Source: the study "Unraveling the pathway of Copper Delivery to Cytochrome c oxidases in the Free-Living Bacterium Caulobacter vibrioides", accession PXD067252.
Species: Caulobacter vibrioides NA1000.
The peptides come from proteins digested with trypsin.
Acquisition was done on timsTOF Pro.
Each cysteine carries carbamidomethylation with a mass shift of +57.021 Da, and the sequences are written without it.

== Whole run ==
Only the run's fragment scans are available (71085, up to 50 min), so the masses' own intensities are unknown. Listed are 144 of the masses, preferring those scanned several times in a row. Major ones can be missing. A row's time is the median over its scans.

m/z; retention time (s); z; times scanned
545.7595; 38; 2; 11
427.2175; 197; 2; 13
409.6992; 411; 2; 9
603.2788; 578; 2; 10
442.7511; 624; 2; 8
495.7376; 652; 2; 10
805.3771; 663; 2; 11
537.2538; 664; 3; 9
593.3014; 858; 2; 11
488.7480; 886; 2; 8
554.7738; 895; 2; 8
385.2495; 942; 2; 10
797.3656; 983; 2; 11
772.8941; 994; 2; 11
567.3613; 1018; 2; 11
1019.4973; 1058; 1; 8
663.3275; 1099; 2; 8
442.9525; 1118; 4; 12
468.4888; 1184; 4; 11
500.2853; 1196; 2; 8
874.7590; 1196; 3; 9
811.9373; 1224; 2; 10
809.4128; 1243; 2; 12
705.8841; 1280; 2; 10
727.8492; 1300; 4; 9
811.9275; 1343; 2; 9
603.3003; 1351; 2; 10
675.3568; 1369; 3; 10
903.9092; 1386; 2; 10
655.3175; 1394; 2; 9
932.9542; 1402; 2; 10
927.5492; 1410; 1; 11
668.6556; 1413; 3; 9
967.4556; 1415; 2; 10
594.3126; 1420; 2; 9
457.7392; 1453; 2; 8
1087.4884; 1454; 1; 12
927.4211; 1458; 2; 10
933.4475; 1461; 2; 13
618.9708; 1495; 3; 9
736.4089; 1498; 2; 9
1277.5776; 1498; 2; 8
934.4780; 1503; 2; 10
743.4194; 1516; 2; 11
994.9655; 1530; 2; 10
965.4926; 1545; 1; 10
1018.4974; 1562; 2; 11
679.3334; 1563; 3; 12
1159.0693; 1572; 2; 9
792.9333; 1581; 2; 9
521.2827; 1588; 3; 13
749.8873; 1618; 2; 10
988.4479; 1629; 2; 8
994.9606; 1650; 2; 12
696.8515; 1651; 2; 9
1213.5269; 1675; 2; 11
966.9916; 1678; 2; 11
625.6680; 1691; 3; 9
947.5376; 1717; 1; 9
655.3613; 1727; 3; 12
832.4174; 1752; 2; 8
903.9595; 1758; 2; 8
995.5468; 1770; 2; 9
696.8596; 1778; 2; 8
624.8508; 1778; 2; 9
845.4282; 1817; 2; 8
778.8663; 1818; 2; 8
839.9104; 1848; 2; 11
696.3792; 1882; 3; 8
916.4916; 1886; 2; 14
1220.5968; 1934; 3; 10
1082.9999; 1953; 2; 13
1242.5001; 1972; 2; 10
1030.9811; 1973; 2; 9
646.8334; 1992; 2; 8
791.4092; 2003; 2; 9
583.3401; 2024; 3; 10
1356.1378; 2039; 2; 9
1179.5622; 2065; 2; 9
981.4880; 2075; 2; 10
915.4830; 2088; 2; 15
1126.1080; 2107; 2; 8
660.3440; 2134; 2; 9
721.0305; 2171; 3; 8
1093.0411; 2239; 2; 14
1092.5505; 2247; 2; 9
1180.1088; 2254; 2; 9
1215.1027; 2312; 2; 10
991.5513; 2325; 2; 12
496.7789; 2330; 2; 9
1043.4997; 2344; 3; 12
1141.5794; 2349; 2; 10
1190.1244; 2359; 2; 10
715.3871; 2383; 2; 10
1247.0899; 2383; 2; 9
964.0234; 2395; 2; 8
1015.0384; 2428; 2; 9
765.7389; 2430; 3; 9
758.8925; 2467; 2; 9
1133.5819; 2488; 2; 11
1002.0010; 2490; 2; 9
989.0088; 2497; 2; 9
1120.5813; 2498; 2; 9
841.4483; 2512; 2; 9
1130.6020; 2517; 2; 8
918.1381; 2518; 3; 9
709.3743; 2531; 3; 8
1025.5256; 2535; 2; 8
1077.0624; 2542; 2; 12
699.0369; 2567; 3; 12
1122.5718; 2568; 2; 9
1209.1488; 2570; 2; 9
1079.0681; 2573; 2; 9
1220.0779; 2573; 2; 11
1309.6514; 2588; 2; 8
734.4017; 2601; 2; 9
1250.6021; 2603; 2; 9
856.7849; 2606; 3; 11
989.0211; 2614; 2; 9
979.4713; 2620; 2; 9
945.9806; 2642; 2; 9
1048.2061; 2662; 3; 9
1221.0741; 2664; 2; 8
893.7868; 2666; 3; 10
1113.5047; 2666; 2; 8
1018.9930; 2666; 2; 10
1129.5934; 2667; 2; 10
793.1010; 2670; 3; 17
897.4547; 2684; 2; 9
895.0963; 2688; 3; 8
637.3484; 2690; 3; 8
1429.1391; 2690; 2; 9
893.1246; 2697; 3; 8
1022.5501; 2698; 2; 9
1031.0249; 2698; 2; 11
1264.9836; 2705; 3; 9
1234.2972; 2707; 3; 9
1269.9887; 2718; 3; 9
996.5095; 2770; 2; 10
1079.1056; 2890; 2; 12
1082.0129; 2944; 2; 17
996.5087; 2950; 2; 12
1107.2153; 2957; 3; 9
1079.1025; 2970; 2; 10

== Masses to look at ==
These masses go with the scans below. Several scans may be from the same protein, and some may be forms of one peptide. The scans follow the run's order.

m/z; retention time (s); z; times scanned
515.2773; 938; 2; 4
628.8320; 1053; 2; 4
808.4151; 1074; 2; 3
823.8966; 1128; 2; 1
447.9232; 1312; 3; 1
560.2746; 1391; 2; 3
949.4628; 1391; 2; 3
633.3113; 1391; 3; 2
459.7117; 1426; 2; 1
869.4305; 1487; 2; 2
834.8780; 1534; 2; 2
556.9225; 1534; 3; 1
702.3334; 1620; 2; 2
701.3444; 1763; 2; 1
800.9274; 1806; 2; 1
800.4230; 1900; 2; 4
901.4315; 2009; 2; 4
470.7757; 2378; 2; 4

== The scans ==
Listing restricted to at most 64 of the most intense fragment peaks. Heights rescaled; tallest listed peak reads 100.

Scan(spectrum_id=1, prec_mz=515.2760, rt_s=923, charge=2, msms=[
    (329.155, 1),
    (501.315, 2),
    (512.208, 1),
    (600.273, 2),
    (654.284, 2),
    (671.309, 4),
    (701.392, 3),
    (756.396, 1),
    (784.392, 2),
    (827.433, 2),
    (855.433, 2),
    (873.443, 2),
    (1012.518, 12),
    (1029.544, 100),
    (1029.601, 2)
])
Matched peaks: 501.315 [y5], 701.392 [y7], 873.443 [y9], 329.155 [b3], 600.273 [b6], 671.309 [b7], 784.392 [b8], 855.433 [b9], 512.208 [b5-NH3], 654.284 [b7-NH3], 756.396 [a8], 827.433 [a9], 1029.544 [precursor]
Possible sequences:
- RGDAEAALAR [99%]
Source protein: Intermediate filament-like cell shape determinant creS (creS, A0A0H3CD98)

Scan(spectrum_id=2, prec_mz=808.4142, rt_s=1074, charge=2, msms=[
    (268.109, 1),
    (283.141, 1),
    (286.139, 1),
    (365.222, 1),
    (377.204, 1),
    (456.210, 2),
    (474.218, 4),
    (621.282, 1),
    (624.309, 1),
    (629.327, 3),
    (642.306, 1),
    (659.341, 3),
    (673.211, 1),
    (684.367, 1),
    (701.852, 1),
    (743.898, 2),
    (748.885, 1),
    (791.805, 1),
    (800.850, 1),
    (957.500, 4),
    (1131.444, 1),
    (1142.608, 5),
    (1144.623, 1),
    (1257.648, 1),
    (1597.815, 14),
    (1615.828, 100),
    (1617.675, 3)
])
Matched peaks: 957.500 [y9], 1142.608 [y11], 1257.648 [y12], 629.327 [y12^2], 743.898 [y14^2], 474.218 [b4], 659.341 [b6], 684.367 [y13-H2O^2], 456.210 [b4-H2O], 642.306 [b6-NH3], 1615.828 [precursor]
Possible sequences:
- ETKN(+0.98)GKPTVLGDEAR [85%]
Source protein: Intermediate filament-like cell shape determinant creS (creS, A0A0H3CD98)

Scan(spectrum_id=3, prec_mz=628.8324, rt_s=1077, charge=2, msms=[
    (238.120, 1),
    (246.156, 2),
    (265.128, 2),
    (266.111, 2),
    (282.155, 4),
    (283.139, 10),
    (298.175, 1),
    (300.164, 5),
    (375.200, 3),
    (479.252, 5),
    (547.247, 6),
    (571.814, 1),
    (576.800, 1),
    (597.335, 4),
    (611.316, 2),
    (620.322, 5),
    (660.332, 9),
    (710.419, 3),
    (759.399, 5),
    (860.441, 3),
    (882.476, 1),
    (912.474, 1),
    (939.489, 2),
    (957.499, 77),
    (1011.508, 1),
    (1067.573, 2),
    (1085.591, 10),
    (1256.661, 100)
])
Matched peaks: 246.156 [y2], 375.200 [y3], 547.247 [y5], 660.332 [y6], 759.399 [y7], 860.441 [y8], 957.499 [y9], 479.252 [y9^2], 1085.591 [y10], 571.814 [y11^2], 300.164 [b3], 597.335 [b6], 710.419 [b7], 882.476 [b9], 1011.508 [b10], 939.489 [y9-H2O], 1067.573 [y10-H2O], 282.155 [b3-H2O], 283.139 [b3-NH3], 620.322 [precursor-NH3^2], 1256.661 [precursor], 298.175 [internal PTV]
Possible sequences:
- NGKPTVLGDEAR [99%]
Source protein: Intermediate filament-like cell shape determinant creS (creS, A0A0H3CD98)

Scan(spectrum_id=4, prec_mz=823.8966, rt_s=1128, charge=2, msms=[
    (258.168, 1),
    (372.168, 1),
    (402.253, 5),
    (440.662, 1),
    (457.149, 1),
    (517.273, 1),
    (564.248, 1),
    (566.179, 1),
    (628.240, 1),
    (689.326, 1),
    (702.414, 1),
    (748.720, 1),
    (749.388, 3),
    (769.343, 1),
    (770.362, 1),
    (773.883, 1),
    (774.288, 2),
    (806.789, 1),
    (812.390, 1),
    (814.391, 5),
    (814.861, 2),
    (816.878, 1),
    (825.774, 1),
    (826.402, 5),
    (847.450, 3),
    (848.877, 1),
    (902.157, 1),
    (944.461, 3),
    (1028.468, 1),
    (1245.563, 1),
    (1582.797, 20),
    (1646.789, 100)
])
Matched peaks: 402.253 [y3], 517.273 [y4], 1245.563 [b11], 1646.789 [precursor]
Possible sequences:
- ARLDAM(+15.99)QEAQDQVR [60%]
Source protein: Intermediate filament-like cell shape determinant creS (creS, A0A0H3CD98), if the peptide is right

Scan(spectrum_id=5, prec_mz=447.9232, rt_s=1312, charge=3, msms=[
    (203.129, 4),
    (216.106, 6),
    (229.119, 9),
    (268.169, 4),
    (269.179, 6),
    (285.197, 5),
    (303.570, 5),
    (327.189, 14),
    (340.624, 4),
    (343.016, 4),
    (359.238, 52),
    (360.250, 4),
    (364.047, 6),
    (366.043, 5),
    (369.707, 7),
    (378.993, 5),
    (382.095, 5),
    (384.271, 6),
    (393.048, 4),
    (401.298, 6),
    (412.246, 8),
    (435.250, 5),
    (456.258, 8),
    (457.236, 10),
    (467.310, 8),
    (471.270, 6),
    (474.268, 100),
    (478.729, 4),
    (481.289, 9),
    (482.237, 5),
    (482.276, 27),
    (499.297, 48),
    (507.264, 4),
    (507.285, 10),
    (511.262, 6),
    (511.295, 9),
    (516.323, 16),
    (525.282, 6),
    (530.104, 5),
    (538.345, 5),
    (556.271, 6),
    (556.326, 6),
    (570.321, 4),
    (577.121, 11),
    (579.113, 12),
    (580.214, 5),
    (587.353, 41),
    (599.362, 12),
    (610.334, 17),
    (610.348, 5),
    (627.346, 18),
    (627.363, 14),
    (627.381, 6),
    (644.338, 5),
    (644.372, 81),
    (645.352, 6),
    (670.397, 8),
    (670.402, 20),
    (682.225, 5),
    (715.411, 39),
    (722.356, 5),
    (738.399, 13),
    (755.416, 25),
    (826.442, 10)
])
Matched peaks: 359.238 [y3], 474.268 [y4], 587.353 [y5], 644.372 [y6], 715.411 [y7], 384.271 [b3], 499.297 [b4], 627.363 [b5], 755.416 [b7], 456.258 [y4-H2O], 457.236 [y4-NH3], 570.321 [y5-NH3], 627.346 [y6-NH3], 826.442 [y8-NH3], 481.289 [b4-H2O], 482.276 [b4-NH3], 610.334 [b5-NH3], 738.399 [b7-NH3], 599.362 [a5], 229.119 [internal LD]
Possible sequences:
- KRVDQAGLDLAR [99%]
Source protein: Intermediate filament-like cell shape determinant creS (creS, A0A0H3CD98)

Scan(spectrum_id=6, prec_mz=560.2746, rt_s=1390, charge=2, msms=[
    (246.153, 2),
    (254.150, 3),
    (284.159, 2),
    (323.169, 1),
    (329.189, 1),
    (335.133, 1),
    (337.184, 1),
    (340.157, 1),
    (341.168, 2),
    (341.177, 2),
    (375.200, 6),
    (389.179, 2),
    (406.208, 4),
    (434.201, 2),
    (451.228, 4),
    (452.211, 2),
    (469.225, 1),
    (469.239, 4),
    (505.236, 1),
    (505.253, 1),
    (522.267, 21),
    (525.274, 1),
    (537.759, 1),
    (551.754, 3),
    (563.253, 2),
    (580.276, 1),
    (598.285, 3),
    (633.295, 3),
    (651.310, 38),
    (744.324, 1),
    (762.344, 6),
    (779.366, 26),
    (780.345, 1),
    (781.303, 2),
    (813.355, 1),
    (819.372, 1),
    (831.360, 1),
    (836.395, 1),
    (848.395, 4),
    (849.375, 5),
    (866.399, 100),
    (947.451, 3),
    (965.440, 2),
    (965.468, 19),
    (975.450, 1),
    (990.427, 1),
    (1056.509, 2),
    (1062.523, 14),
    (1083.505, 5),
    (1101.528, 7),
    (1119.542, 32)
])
Matched peaks: 246.153 [y2], 375.200 [y3], 522.267 [y4], 651.310 [y5], 779.366 [y6], 866.399 [y7], 965.468 [y8], 1062.523 [y9], 254.150 [b3], 341.177 [b4], 469.239 [b5], 598.285 [b6], 505.236 [y4-NH3], 633.295 [y5-H2O], 762.344 [y6-NH3], 848.395 [y7-H2O], 849.375 [y7-NH3], 947.451 [y8-H2O], 323.169 [b4-H2O], 451.228 [b5-H2O], 452.211 [b5-NH3], 580.276 [b6-H2O], 551.754 [precursor-NH3^2], 1119.542 [precursor], 284.159 [internal PVS]
Possible sequences:
- GPVSQEFEAR [99%]
Source protein: Intermediate filament-like cell shape determinant creS (creS, A0A0H3CD98)

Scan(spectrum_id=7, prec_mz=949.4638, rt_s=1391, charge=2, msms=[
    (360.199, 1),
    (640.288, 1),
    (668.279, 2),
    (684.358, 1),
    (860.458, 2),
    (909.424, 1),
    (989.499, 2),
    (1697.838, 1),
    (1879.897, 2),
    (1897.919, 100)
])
Matched peaks: 360.199 [y3], 860.458 [y8], 989.499 [y9], 684.358 [y12^2], 1697.838 [y15], 668.279 [b6], 909.424 [b8], 640.288 [a6], 1897.919 [precursor]
Possible sequences:
- AEAMQHQIESTQAIGQR [90%]
Source protein: Intermediate filament-like cell shape determinant creS (creS, A0A0H3CD98)

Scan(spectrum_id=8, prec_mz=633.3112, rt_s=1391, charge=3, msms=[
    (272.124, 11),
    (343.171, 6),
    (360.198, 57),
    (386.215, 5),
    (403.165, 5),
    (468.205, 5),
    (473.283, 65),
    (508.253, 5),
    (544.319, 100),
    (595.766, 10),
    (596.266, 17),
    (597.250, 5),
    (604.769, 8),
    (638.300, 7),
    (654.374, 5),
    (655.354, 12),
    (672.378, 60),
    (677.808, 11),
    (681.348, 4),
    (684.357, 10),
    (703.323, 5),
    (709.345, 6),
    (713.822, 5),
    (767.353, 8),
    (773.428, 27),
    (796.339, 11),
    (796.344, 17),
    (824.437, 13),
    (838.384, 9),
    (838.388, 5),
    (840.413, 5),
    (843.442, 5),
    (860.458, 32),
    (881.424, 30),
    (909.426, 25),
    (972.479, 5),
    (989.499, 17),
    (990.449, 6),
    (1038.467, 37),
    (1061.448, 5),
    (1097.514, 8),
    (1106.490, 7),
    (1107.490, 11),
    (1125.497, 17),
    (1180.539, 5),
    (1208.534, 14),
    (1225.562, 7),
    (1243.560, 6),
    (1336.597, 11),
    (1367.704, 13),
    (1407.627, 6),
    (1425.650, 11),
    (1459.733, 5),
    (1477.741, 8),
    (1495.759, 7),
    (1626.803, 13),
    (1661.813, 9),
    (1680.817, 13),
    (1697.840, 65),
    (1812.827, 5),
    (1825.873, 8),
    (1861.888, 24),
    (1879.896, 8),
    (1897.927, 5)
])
The same neutral mass as scan 7, at another charge and at about the same time. Shared peaks include scan 7's b8, y3, y8, y9, y12^2 and y15.
Matched peaks: 360.198 [y3], 473.283 [y4], 544.319 [y5], 672.378 [y6], 773.428 [y7], 860.458 [y8], 989.499 [y9], 1367.704 [y12], 684.357 [y12^2], 1495.759 [y13], 1626.803 [y14], 1697.840 [y15], 272.124 [b3], 403.165 [b4], 796.339 [b7], 909.426 [b8], 1038.467 [b9], 1125.497 [b10], 677.808 [b12^2], 1425.650 [b13], 343.171 [y3-NH3], 655.354 [y6-NH3], 972.479 [y9-NH3], 1477.741 [y13-H2O], 1680.817 [y15-NH3], 840.413 [y15-H2O^2], 1107.490 [b10-H2O], 1208.534 [b11-H2O], 604.769 [b11-H2O^2], 1336.597 [b12-H2O], 1407.627 [b13-H2O], 881.424 [a8], 1897.927 [precursor], 468.205 [internal AMQH], 508.253 [internal HQIE]
Possible sequences:
- AEAMQHQIESTQAIGQR [99%]
Source protein: Intermediate filament-like cell shape determinant creS (creS, A0A0H3CD98)

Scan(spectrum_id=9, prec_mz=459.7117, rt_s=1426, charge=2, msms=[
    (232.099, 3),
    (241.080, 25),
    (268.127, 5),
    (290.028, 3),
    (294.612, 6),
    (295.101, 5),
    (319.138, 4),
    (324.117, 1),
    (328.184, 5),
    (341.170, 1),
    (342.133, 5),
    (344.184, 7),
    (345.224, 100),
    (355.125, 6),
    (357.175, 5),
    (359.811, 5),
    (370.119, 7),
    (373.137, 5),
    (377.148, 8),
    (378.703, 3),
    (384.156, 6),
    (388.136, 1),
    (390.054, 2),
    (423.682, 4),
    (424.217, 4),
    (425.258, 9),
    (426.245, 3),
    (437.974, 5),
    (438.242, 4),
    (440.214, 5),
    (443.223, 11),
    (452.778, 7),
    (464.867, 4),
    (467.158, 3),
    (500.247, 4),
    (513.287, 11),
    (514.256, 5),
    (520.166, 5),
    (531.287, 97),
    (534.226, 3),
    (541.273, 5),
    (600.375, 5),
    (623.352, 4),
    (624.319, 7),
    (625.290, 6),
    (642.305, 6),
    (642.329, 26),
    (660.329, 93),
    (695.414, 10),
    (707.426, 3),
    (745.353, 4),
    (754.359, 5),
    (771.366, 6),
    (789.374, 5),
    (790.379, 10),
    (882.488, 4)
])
Matched peaks: 345.224 [y3], 531.287 [y5], 660.329 [y6], 789.374 [y7], 388.136 [b3], 443.223 [y4-NH3], 514.256 [y5-NH3], 771.366 [y7-H2O], 241.080 [b2-H2O], 357.175 [internal ADGL], 373.137 [internal EADG]
Possible sequences:
- EEEADGLR [98%]
Source protein: Intermediate filament-like cell shape determinant creS (creS, A0A0H3CD98)

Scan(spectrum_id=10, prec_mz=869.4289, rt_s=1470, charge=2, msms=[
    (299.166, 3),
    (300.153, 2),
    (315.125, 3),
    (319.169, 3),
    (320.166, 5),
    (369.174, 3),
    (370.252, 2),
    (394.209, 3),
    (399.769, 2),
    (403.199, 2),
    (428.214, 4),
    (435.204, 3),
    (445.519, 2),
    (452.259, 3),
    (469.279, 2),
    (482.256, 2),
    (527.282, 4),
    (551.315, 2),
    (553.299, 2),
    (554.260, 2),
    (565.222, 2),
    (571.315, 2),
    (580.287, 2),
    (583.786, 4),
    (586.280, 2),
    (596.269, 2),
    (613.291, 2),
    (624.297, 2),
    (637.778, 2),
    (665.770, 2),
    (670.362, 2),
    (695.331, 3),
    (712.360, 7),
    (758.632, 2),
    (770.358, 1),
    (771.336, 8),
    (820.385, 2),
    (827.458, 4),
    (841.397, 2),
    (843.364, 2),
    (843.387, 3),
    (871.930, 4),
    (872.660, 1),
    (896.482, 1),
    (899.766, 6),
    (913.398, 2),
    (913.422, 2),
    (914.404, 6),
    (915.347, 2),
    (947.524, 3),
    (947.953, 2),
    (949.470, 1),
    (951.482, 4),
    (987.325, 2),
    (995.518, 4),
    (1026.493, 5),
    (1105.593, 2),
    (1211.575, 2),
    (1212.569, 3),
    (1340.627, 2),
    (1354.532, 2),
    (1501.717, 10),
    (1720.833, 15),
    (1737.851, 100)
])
Matched peaks: 319.169 [y3], 771.336 [y7], 1026.493 [y10], 1211.575 [y12], 1340.627 [y13], 527.282 [b5], 712.360 [b7], 896.482 [b9], 624.297 [b6-NH3], 695.331 [b7-NH3], 1737.851 [precursor]
Possible sequences:
- VQAVENALAAHQ(+0.98)ADSGR [85%]
Source protein: Intermediate filament-like cell shape determinant creS (creS, A0A0H3CD98)

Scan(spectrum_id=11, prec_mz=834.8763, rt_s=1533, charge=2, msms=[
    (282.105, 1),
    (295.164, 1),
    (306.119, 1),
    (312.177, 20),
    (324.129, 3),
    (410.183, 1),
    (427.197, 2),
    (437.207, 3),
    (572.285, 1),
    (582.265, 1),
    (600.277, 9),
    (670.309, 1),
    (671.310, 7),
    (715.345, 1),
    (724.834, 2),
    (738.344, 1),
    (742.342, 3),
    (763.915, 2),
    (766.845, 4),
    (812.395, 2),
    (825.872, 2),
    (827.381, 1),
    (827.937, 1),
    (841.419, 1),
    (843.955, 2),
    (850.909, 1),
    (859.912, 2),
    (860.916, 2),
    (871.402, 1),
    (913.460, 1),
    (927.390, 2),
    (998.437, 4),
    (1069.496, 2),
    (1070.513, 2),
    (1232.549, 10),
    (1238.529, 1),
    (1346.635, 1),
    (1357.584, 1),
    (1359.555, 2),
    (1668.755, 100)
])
Matched peaks: 312.177 [y2], 427.197 [y3], 670.309 [y5], 927.390 [y7], 998.437 [y8], 1069.496 [y9], 1232.549 [y10], 324.129 [b3], 437.207 [b4], 600.277 [b5], 671.310 [b6], 742.342 [b7], 871.402 [b8], 1357.584 [b12], 410.183 [y3-NH3], 306.119 [b3-H2O], 582.265 [b5-H2O], 572.285 [a5], 825.872 [precursor-H2O^2], 1668.755 [precursor]
Possible sequences:
- HGELYAAEQGWDHR [99%]
Source protein: N-acetylglutamate synthase domain protein (CCNA_00191, A0A0H3C2Z8)

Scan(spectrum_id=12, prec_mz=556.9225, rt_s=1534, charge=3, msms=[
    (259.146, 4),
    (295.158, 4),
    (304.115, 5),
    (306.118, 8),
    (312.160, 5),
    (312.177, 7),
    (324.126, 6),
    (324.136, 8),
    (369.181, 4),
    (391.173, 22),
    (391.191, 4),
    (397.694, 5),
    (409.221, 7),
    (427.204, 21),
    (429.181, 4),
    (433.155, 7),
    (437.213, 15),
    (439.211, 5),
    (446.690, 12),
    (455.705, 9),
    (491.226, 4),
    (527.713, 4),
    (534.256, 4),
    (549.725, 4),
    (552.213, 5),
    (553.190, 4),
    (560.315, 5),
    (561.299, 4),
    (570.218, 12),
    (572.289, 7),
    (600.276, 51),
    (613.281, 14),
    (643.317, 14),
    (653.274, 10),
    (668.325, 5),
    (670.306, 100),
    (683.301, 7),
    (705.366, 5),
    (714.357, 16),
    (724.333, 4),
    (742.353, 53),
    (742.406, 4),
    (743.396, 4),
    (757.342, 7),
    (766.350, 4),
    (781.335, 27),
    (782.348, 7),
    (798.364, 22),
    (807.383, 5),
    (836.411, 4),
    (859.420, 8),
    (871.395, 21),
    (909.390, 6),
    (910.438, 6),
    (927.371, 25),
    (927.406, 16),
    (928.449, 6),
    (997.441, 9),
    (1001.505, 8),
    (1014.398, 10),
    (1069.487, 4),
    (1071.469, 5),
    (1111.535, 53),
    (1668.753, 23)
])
Same neutral mass as scan 11, at another charge and at about the same time. Recurring here: scan 11's b5, b7, b8, y2, y3, y5, y7 and y9.
Matched peaks: 312.177 [y2], 427.204 [y3], 613.281 [y4], 670.306 [y5], 798.364 [y6], 927.406 [y7], 1069.487 [y9], 766.350 [y13^2], 324.126 [b3], 437.213 [b4], 600.276 [b5], 742.353 [b7], 871.395 [b8], 653.274 [y5-NH3], 781.335 [y6-NH3], 391.173 [y6-NH3^2], 909.390 [y7-H2O], 757.342 [y13-H2O^2], 306.118 [b3-H2O], 491.226 [b9-H2O^2], 409.221 [a4], 714.357 [a7], 1668.753 [precursor]
Possible sequences:
- HGELYAAEQGWDHR [99%]
Source protein: N-acetylglutamate synthase domain protein (CCNA_00191, A0A0H3C2Z8)

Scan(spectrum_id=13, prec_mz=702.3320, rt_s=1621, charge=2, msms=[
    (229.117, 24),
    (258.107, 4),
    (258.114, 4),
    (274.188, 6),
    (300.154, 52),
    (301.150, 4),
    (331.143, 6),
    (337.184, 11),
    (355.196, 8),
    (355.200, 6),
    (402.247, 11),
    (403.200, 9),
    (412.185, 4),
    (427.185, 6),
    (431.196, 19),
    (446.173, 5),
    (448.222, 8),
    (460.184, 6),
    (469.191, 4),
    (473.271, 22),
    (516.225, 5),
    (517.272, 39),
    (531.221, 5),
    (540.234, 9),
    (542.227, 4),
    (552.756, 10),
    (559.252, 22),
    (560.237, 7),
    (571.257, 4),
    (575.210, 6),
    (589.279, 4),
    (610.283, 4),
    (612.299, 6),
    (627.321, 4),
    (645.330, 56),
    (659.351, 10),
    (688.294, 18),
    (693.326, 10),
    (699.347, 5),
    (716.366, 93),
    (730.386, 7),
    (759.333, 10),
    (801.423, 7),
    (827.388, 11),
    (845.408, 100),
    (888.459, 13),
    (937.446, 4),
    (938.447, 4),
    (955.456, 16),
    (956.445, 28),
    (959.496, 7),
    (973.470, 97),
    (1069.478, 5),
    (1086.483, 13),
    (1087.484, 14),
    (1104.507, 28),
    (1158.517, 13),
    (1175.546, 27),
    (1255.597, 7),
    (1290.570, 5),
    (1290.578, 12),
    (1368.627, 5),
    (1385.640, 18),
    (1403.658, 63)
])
Matched peaks: 274.188 [y2], 402.247 [y3], 517.272 [y4], 645.330 [y5], 716.366 [y6], 845.408 [y7], 973.470 [y8], 1104.507 [y9], 552.756 [y9^2], 1175.546 [y10], 1290.578 [y11], 229.117 [b2], 300.154 [b3], 431.196 [b4], 559.252 [b5], 688.294 [b6], 759.333 [b7], 627.321 [y5-H2O], 699.347 [y6-NH3], 827.388 [y7-H2O], 955.456 [y8-H2O], 956.445 [y8-NH3], 1086.483 [y9-H2O], 1087.484 [y9-NH3], 1158.517 [y10-NH3], 542.227 [b5-NH3], 403.200 [a4], 693.326 [precursor-H2O^2], 1403.658 [precursor], 258.107 [internal QE], 331.143 [internal AMQ], 460.184 [internal AMQE]
Possible sequences:
- LDAMQEAQDQVR [99%]
Source protein: Intermediate filament-like cell shape determinant creS (creS, A0A0H3CD98)
Apparently also in the isolation window: LDSEASAAWPQTK, charge 2, m/z 702.34; its peaks: 473.271 [y4], 659.351 [y5], 730.386 [y6], 801.423 [y7], 888.459 [y8], 959.496 [y9]

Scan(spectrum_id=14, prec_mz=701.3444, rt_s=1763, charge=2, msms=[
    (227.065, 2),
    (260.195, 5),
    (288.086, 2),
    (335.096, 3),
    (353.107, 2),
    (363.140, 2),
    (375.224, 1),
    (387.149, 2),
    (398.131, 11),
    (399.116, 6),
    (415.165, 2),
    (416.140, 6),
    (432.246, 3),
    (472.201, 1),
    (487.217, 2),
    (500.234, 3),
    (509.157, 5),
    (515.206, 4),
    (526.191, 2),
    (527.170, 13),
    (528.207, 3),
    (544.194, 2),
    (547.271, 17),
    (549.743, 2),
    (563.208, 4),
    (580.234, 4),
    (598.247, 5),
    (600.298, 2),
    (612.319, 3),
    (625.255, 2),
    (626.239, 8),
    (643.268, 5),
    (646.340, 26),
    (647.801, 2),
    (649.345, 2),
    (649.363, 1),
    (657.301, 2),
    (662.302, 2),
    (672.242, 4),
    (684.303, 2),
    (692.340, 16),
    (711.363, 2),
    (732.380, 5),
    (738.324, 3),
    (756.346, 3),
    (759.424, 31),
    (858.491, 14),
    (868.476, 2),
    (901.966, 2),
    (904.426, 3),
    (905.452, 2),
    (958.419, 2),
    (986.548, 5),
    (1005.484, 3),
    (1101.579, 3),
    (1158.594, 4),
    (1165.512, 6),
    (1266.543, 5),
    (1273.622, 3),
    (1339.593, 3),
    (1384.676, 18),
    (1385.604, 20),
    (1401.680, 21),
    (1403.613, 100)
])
Matched peaks: 260.195 [y2], 375.224 [y3], 432.246 [y4], 547.271 [y5], 646.340 [y6], 759.424 [y7], 858.491 [y8], 986.548 [y9], 1101.579 [y10], 1158.594 [y11], 1273.622 [y12], 416.140 [b4], 544.194 [b5], 643.268 [b6], 756.346 [b7], 227.065 [b2-NH3], 398.131 [b4-H2O], 399.116 [b4-NH3], 526.191 [b5-H2O], 527.170 [b5-NH3], 625.255 [b6-H2O], 626.239 [b6-NH3], 692.340 [precursor-H2O^2], 1401.680 [precursor], 387.149 [internal VDGD]
Possible sequences:
- QDGDQVIVDGDLK [99%]
Source protein: Putative auto-transporter adhesin head GIN domain-containing protein (CCNA_01303, A0A0H3C707)

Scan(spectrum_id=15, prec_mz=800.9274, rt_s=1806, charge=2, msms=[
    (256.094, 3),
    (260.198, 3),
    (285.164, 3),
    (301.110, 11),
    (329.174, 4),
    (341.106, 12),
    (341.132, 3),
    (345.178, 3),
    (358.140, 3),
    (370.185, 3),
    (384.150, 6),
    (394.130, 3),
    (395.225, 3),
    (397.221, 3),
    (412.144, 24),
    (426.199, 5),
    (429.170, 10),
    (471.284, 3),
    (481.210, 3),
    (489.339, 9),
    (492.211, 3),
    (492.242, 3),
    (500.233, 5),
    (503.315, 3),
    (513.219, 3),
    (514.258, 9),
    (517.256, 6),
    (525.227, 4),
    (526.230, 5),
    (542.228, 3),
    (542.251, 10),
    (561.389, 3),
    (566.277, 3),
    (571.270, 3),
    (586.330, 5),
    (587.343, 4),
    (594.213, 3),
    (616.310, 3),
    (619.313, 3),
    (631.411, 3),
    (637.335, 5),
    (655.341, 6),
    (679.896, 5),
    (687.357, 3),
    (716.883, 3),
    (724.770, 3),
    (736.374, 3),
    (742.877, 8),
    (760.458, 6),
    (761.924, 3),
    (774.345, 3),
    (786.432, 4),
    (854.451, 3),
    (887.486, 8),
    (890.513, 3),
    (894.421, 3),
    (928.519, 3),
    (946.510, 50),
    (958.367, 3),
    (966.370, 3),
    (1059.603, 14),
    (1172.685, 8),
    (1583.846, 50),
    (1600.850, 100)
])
Matched peaks: 489.339 [y4], 631.411 [y6], 760.458 [y7], 946.510 [y9], 1059.603 [y10], 1172.685 [y11], 358.140 [b3], 429.170 [b4], 542.251 [b5], 655.341 [b6], 928.519 [y9-H2O], 341.106 [b3-NH3], 412.144 [b4-NH3], 525.227 [b5-NH3], 637.335 [b6-H2O], 514.258 [a5], 1600.850 [precursor]
Possible sequences:
- QDNALLGEEAATLKK [99%]
Source protein: Intermediate filament-like cell shape determinant creS (creS, A0A0H3CD98)

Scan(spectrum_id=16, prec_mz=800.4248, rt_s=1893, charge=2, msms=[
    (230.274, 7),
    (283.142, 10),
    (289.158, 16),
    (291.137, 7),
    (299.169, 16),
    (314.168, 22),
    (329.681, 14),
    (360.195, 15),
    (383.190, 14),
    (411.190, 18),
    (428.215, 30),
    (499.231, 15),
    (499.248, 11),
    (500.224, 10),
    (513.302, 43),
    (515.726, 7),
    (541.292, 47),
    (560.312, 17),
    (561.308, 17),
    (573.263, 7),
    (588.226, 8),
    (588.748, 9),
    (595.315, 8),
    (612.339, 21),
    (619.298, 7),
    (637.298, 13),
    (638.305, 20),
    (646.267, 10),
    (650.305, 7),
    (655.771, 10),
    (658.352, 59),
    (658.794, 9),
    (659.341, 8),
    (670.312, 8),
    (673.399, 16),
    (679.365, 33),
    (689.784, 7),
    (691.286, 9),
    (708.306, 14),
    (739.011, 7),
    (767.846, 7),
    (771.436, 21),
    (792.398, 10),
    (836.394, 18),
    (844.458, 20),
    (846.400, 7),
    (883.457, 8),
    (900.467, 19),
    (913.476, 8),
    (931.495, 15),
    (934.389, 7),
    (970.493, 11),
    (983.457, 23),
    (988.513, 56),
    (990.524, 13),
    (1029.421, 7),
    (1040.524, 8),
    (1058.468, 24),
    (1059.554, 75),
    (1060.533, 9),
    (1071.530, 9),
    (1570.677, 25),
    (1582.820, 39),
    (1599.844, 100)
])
Matched peaks: 289.158 [y3], 360.195 [y4], 560.312 [y6], 673.399 [y7], 844.458 [y9], 931.495 [y10], 988.513 [y11], 1059.554 [y12], 679.365 [y15^2], 314.168 [b3], 428.215 [b4], 541.292 [b5], 612.339 [b6], 1040.524 [b11], 913.476 [y10-H2O], 970.493 [y11-H2O], 411.190 [b4-NH3], 595.315 [b6-NH3], 513.302 [a5], 1599.844 [precursor], 299.169 [internal ANI]
Possible sequences:
- LEANIAGSGNITVAGGR [99%]
Source protein: Putative auto-transporter adhesin head GIN domain-containing protein (CCNA_01303, A0A0H3C707)

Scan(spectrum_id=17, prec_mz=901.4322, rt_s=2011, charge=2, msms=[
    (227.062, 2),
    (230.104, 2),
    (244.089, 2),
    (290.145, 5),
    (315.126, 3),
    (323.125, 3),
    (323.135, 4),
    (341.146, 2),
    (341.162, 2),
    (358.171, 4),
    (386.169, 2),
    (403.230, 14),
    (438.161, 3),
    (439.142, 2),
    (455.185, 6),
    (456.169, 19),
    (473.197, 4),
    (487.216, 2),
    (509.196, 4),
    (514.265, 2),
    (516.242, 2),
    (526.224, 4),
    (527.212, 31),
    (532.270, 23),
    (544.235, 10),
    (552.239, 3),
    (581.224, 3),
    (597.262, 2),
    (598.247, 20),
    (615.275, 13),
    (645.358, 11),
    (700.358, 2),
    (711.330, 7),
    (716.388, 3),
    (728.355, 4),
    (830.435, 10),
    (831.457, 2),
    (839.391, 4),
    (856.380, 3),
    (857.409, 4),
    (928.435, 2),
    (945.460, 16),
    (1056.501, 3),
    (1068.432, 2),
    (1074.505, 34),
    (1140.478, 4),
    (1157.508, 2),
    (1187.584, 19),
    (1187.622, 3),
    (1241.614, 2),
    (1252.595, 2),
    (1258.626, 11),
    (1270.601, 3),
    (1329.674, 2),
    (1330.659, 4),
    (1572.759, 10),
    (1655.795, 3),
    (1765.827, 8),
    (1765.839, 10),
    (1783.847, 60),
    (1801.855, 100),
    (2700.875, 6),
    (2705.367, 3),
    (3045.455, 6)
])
Matched peaks: 290.145 [y2], 403.230 [y3], 532.270 [y4], 645.358 [y5], 716.388 [y6], 830.435 [y7], 945.460 [y8], 1074.505 [y9], 1187.584 [y10], 1258.626 [y11], 1329.674 [y12], 1572.759 [y14], 358.171 [b3], 473.197 [b4], 544.235 [b5], 615.275 [b6], 728.355 [b7], 857.409 [b8], 1157.508 [b11], 1270.601 [b12], 514.265 [y4-H2O], 928.435 [y8-NH3], 1056.501 [y9-H2O], 1241.614 [y11-NH3], 1655.795 [y15-H2O], 341.146 [b3-NH3], 455.185 [b4-H2O], 456.169 [b4-NH3], 526.224 [b5-H2O], 527.212 [b5-NH3], 597.262 [b6-H2O], 598.247 [b6-NH3], 711.330 [b7-NH3], 839.391 [b8-H2O], 1140.478 [b11-NH3], 1252.595 [b12-H2O], 516.242 [a5], 700.358 [a7], 1801.855 [precursor], 386.169 [internal QDAA]
Possible sequences:
- QTQDAALEDNALEIDR [99%]
Source protein: Intermediate filament-like cell shape determinant creS (creS, A0A0H3CD98)

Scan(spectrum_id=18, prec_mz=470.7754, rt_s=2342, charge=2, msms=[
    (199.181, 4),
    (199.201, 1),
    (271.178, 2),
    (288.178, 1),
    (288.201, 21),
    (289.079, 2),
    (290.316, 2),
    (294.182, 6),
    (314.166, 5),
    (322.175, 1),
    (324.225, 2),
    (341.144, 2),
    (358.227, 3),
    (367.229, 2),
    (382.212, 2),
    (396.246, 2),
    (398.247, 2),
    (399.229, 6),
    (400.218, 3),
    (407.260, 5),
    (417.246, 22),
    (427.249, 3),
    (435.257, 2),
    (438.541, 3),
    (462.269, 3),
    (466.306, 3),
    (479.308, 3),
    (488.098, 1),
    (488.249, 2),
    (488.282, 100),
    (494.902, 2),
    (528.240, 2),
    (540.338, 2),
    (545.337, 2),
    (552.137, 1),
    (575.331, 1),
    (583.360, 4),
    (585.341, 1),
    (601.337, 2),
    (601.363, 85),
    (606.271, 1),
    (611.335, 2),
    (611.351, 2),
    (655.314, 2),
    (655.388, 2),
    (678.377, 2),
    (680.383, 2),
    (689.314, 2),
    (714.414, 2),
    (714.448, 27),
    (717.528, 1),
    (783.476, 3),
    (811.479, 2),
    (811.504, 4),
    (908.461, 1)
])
Matched peaks: 288.201 [y2], 417.246 [y3], 488.282 [y4], 601.363 [y5], 714.448 [y6], 811.504 [y7], 271.178 [y2-NH3], 399.229 [y3-H2O], 400.218 [y3-NH3], 583.360 [y5-H2O], 322.175 [b3-H2O], 435.257 [b4-H2O], 462.269 [precursor-NH3^2], 324.225 [internal PLI]
Possible sequences:
- EPLIAEIR [99%]
Source protein: Intermediate filament-like cell shape determinant creS (creS, A0A0H3CD98)

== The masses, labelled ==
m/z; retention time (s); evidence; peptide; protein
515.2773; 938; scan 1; RGDAEAALAR; creS
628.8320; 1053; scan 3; NGKPTVLGDEAR; creS
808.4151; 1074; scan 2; ETKN(+0.98)GKPTVLGDEAR; creS
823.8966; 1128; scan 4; ARLDAM(+15.99)QEAQDQVR (uncertain); creS, if the peptide is right
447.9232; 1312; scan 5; KRVDQAGLDLAR; creS
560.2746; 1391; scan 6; GPVSQEFEAR; creS
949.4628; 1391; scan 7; AEAMQHQIESTQAIGQR; creS
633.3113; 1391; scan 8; AEAMQHQIESTQAIGQR; creS
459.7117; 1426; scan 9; EEEADGLR; creS
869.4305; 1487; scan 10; VQAVENALAAHQ(+0.98)ADSGR; creS
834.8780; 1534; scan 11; HGELYAAEQGWDHR; N-acetylglutamate synthase domain protein (A0A0H3C2Z8)
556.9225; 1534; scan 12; HGELYAAEQGWDHR; N-acetylglutamate synthase domain protein (A0A0H3C2Z8)
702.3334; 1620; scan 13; LDAMQEAQDQVR; creS
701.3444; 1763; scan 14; QDGDQVIVDGDLK; Putative auto-transporter adhesin head GIN domain-containing protein (A0A0H3C707)
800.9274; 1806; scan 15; QDNALLGEEAATLKK; creS
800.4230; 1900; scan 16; LEANIAGSGNITVAGGR; Putative auto-transporter adhesin head GIN domain-containing protein (A0A0H3C707)
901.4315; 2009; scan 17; QTQDAALEDNALEIDR; creS
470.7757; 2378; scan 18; EPLIAEIR; creS

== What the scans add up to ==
- Scans 1, 2, 3, 5, 6, 7, 8, 9, 10, 13, 15, 17 and 18: 12 peptides of Intermediate filament-like cell shape determinant creS (creS, A0A0H3CD98). These scans cover residues 10-41, 63-80, 130-145, 192-201, 204-229, 248-264, 340-347 and 392-403 of its 457 residues. Scan 4 may belong here too.
- Scans 14 and 16: 2 peptides of Putative auto-transporter adhesin head GIN domain-containing protein (CCNA_01303, A0A0H3C707). These scans cover residues 62-74 and 207-223 of its 279 residues.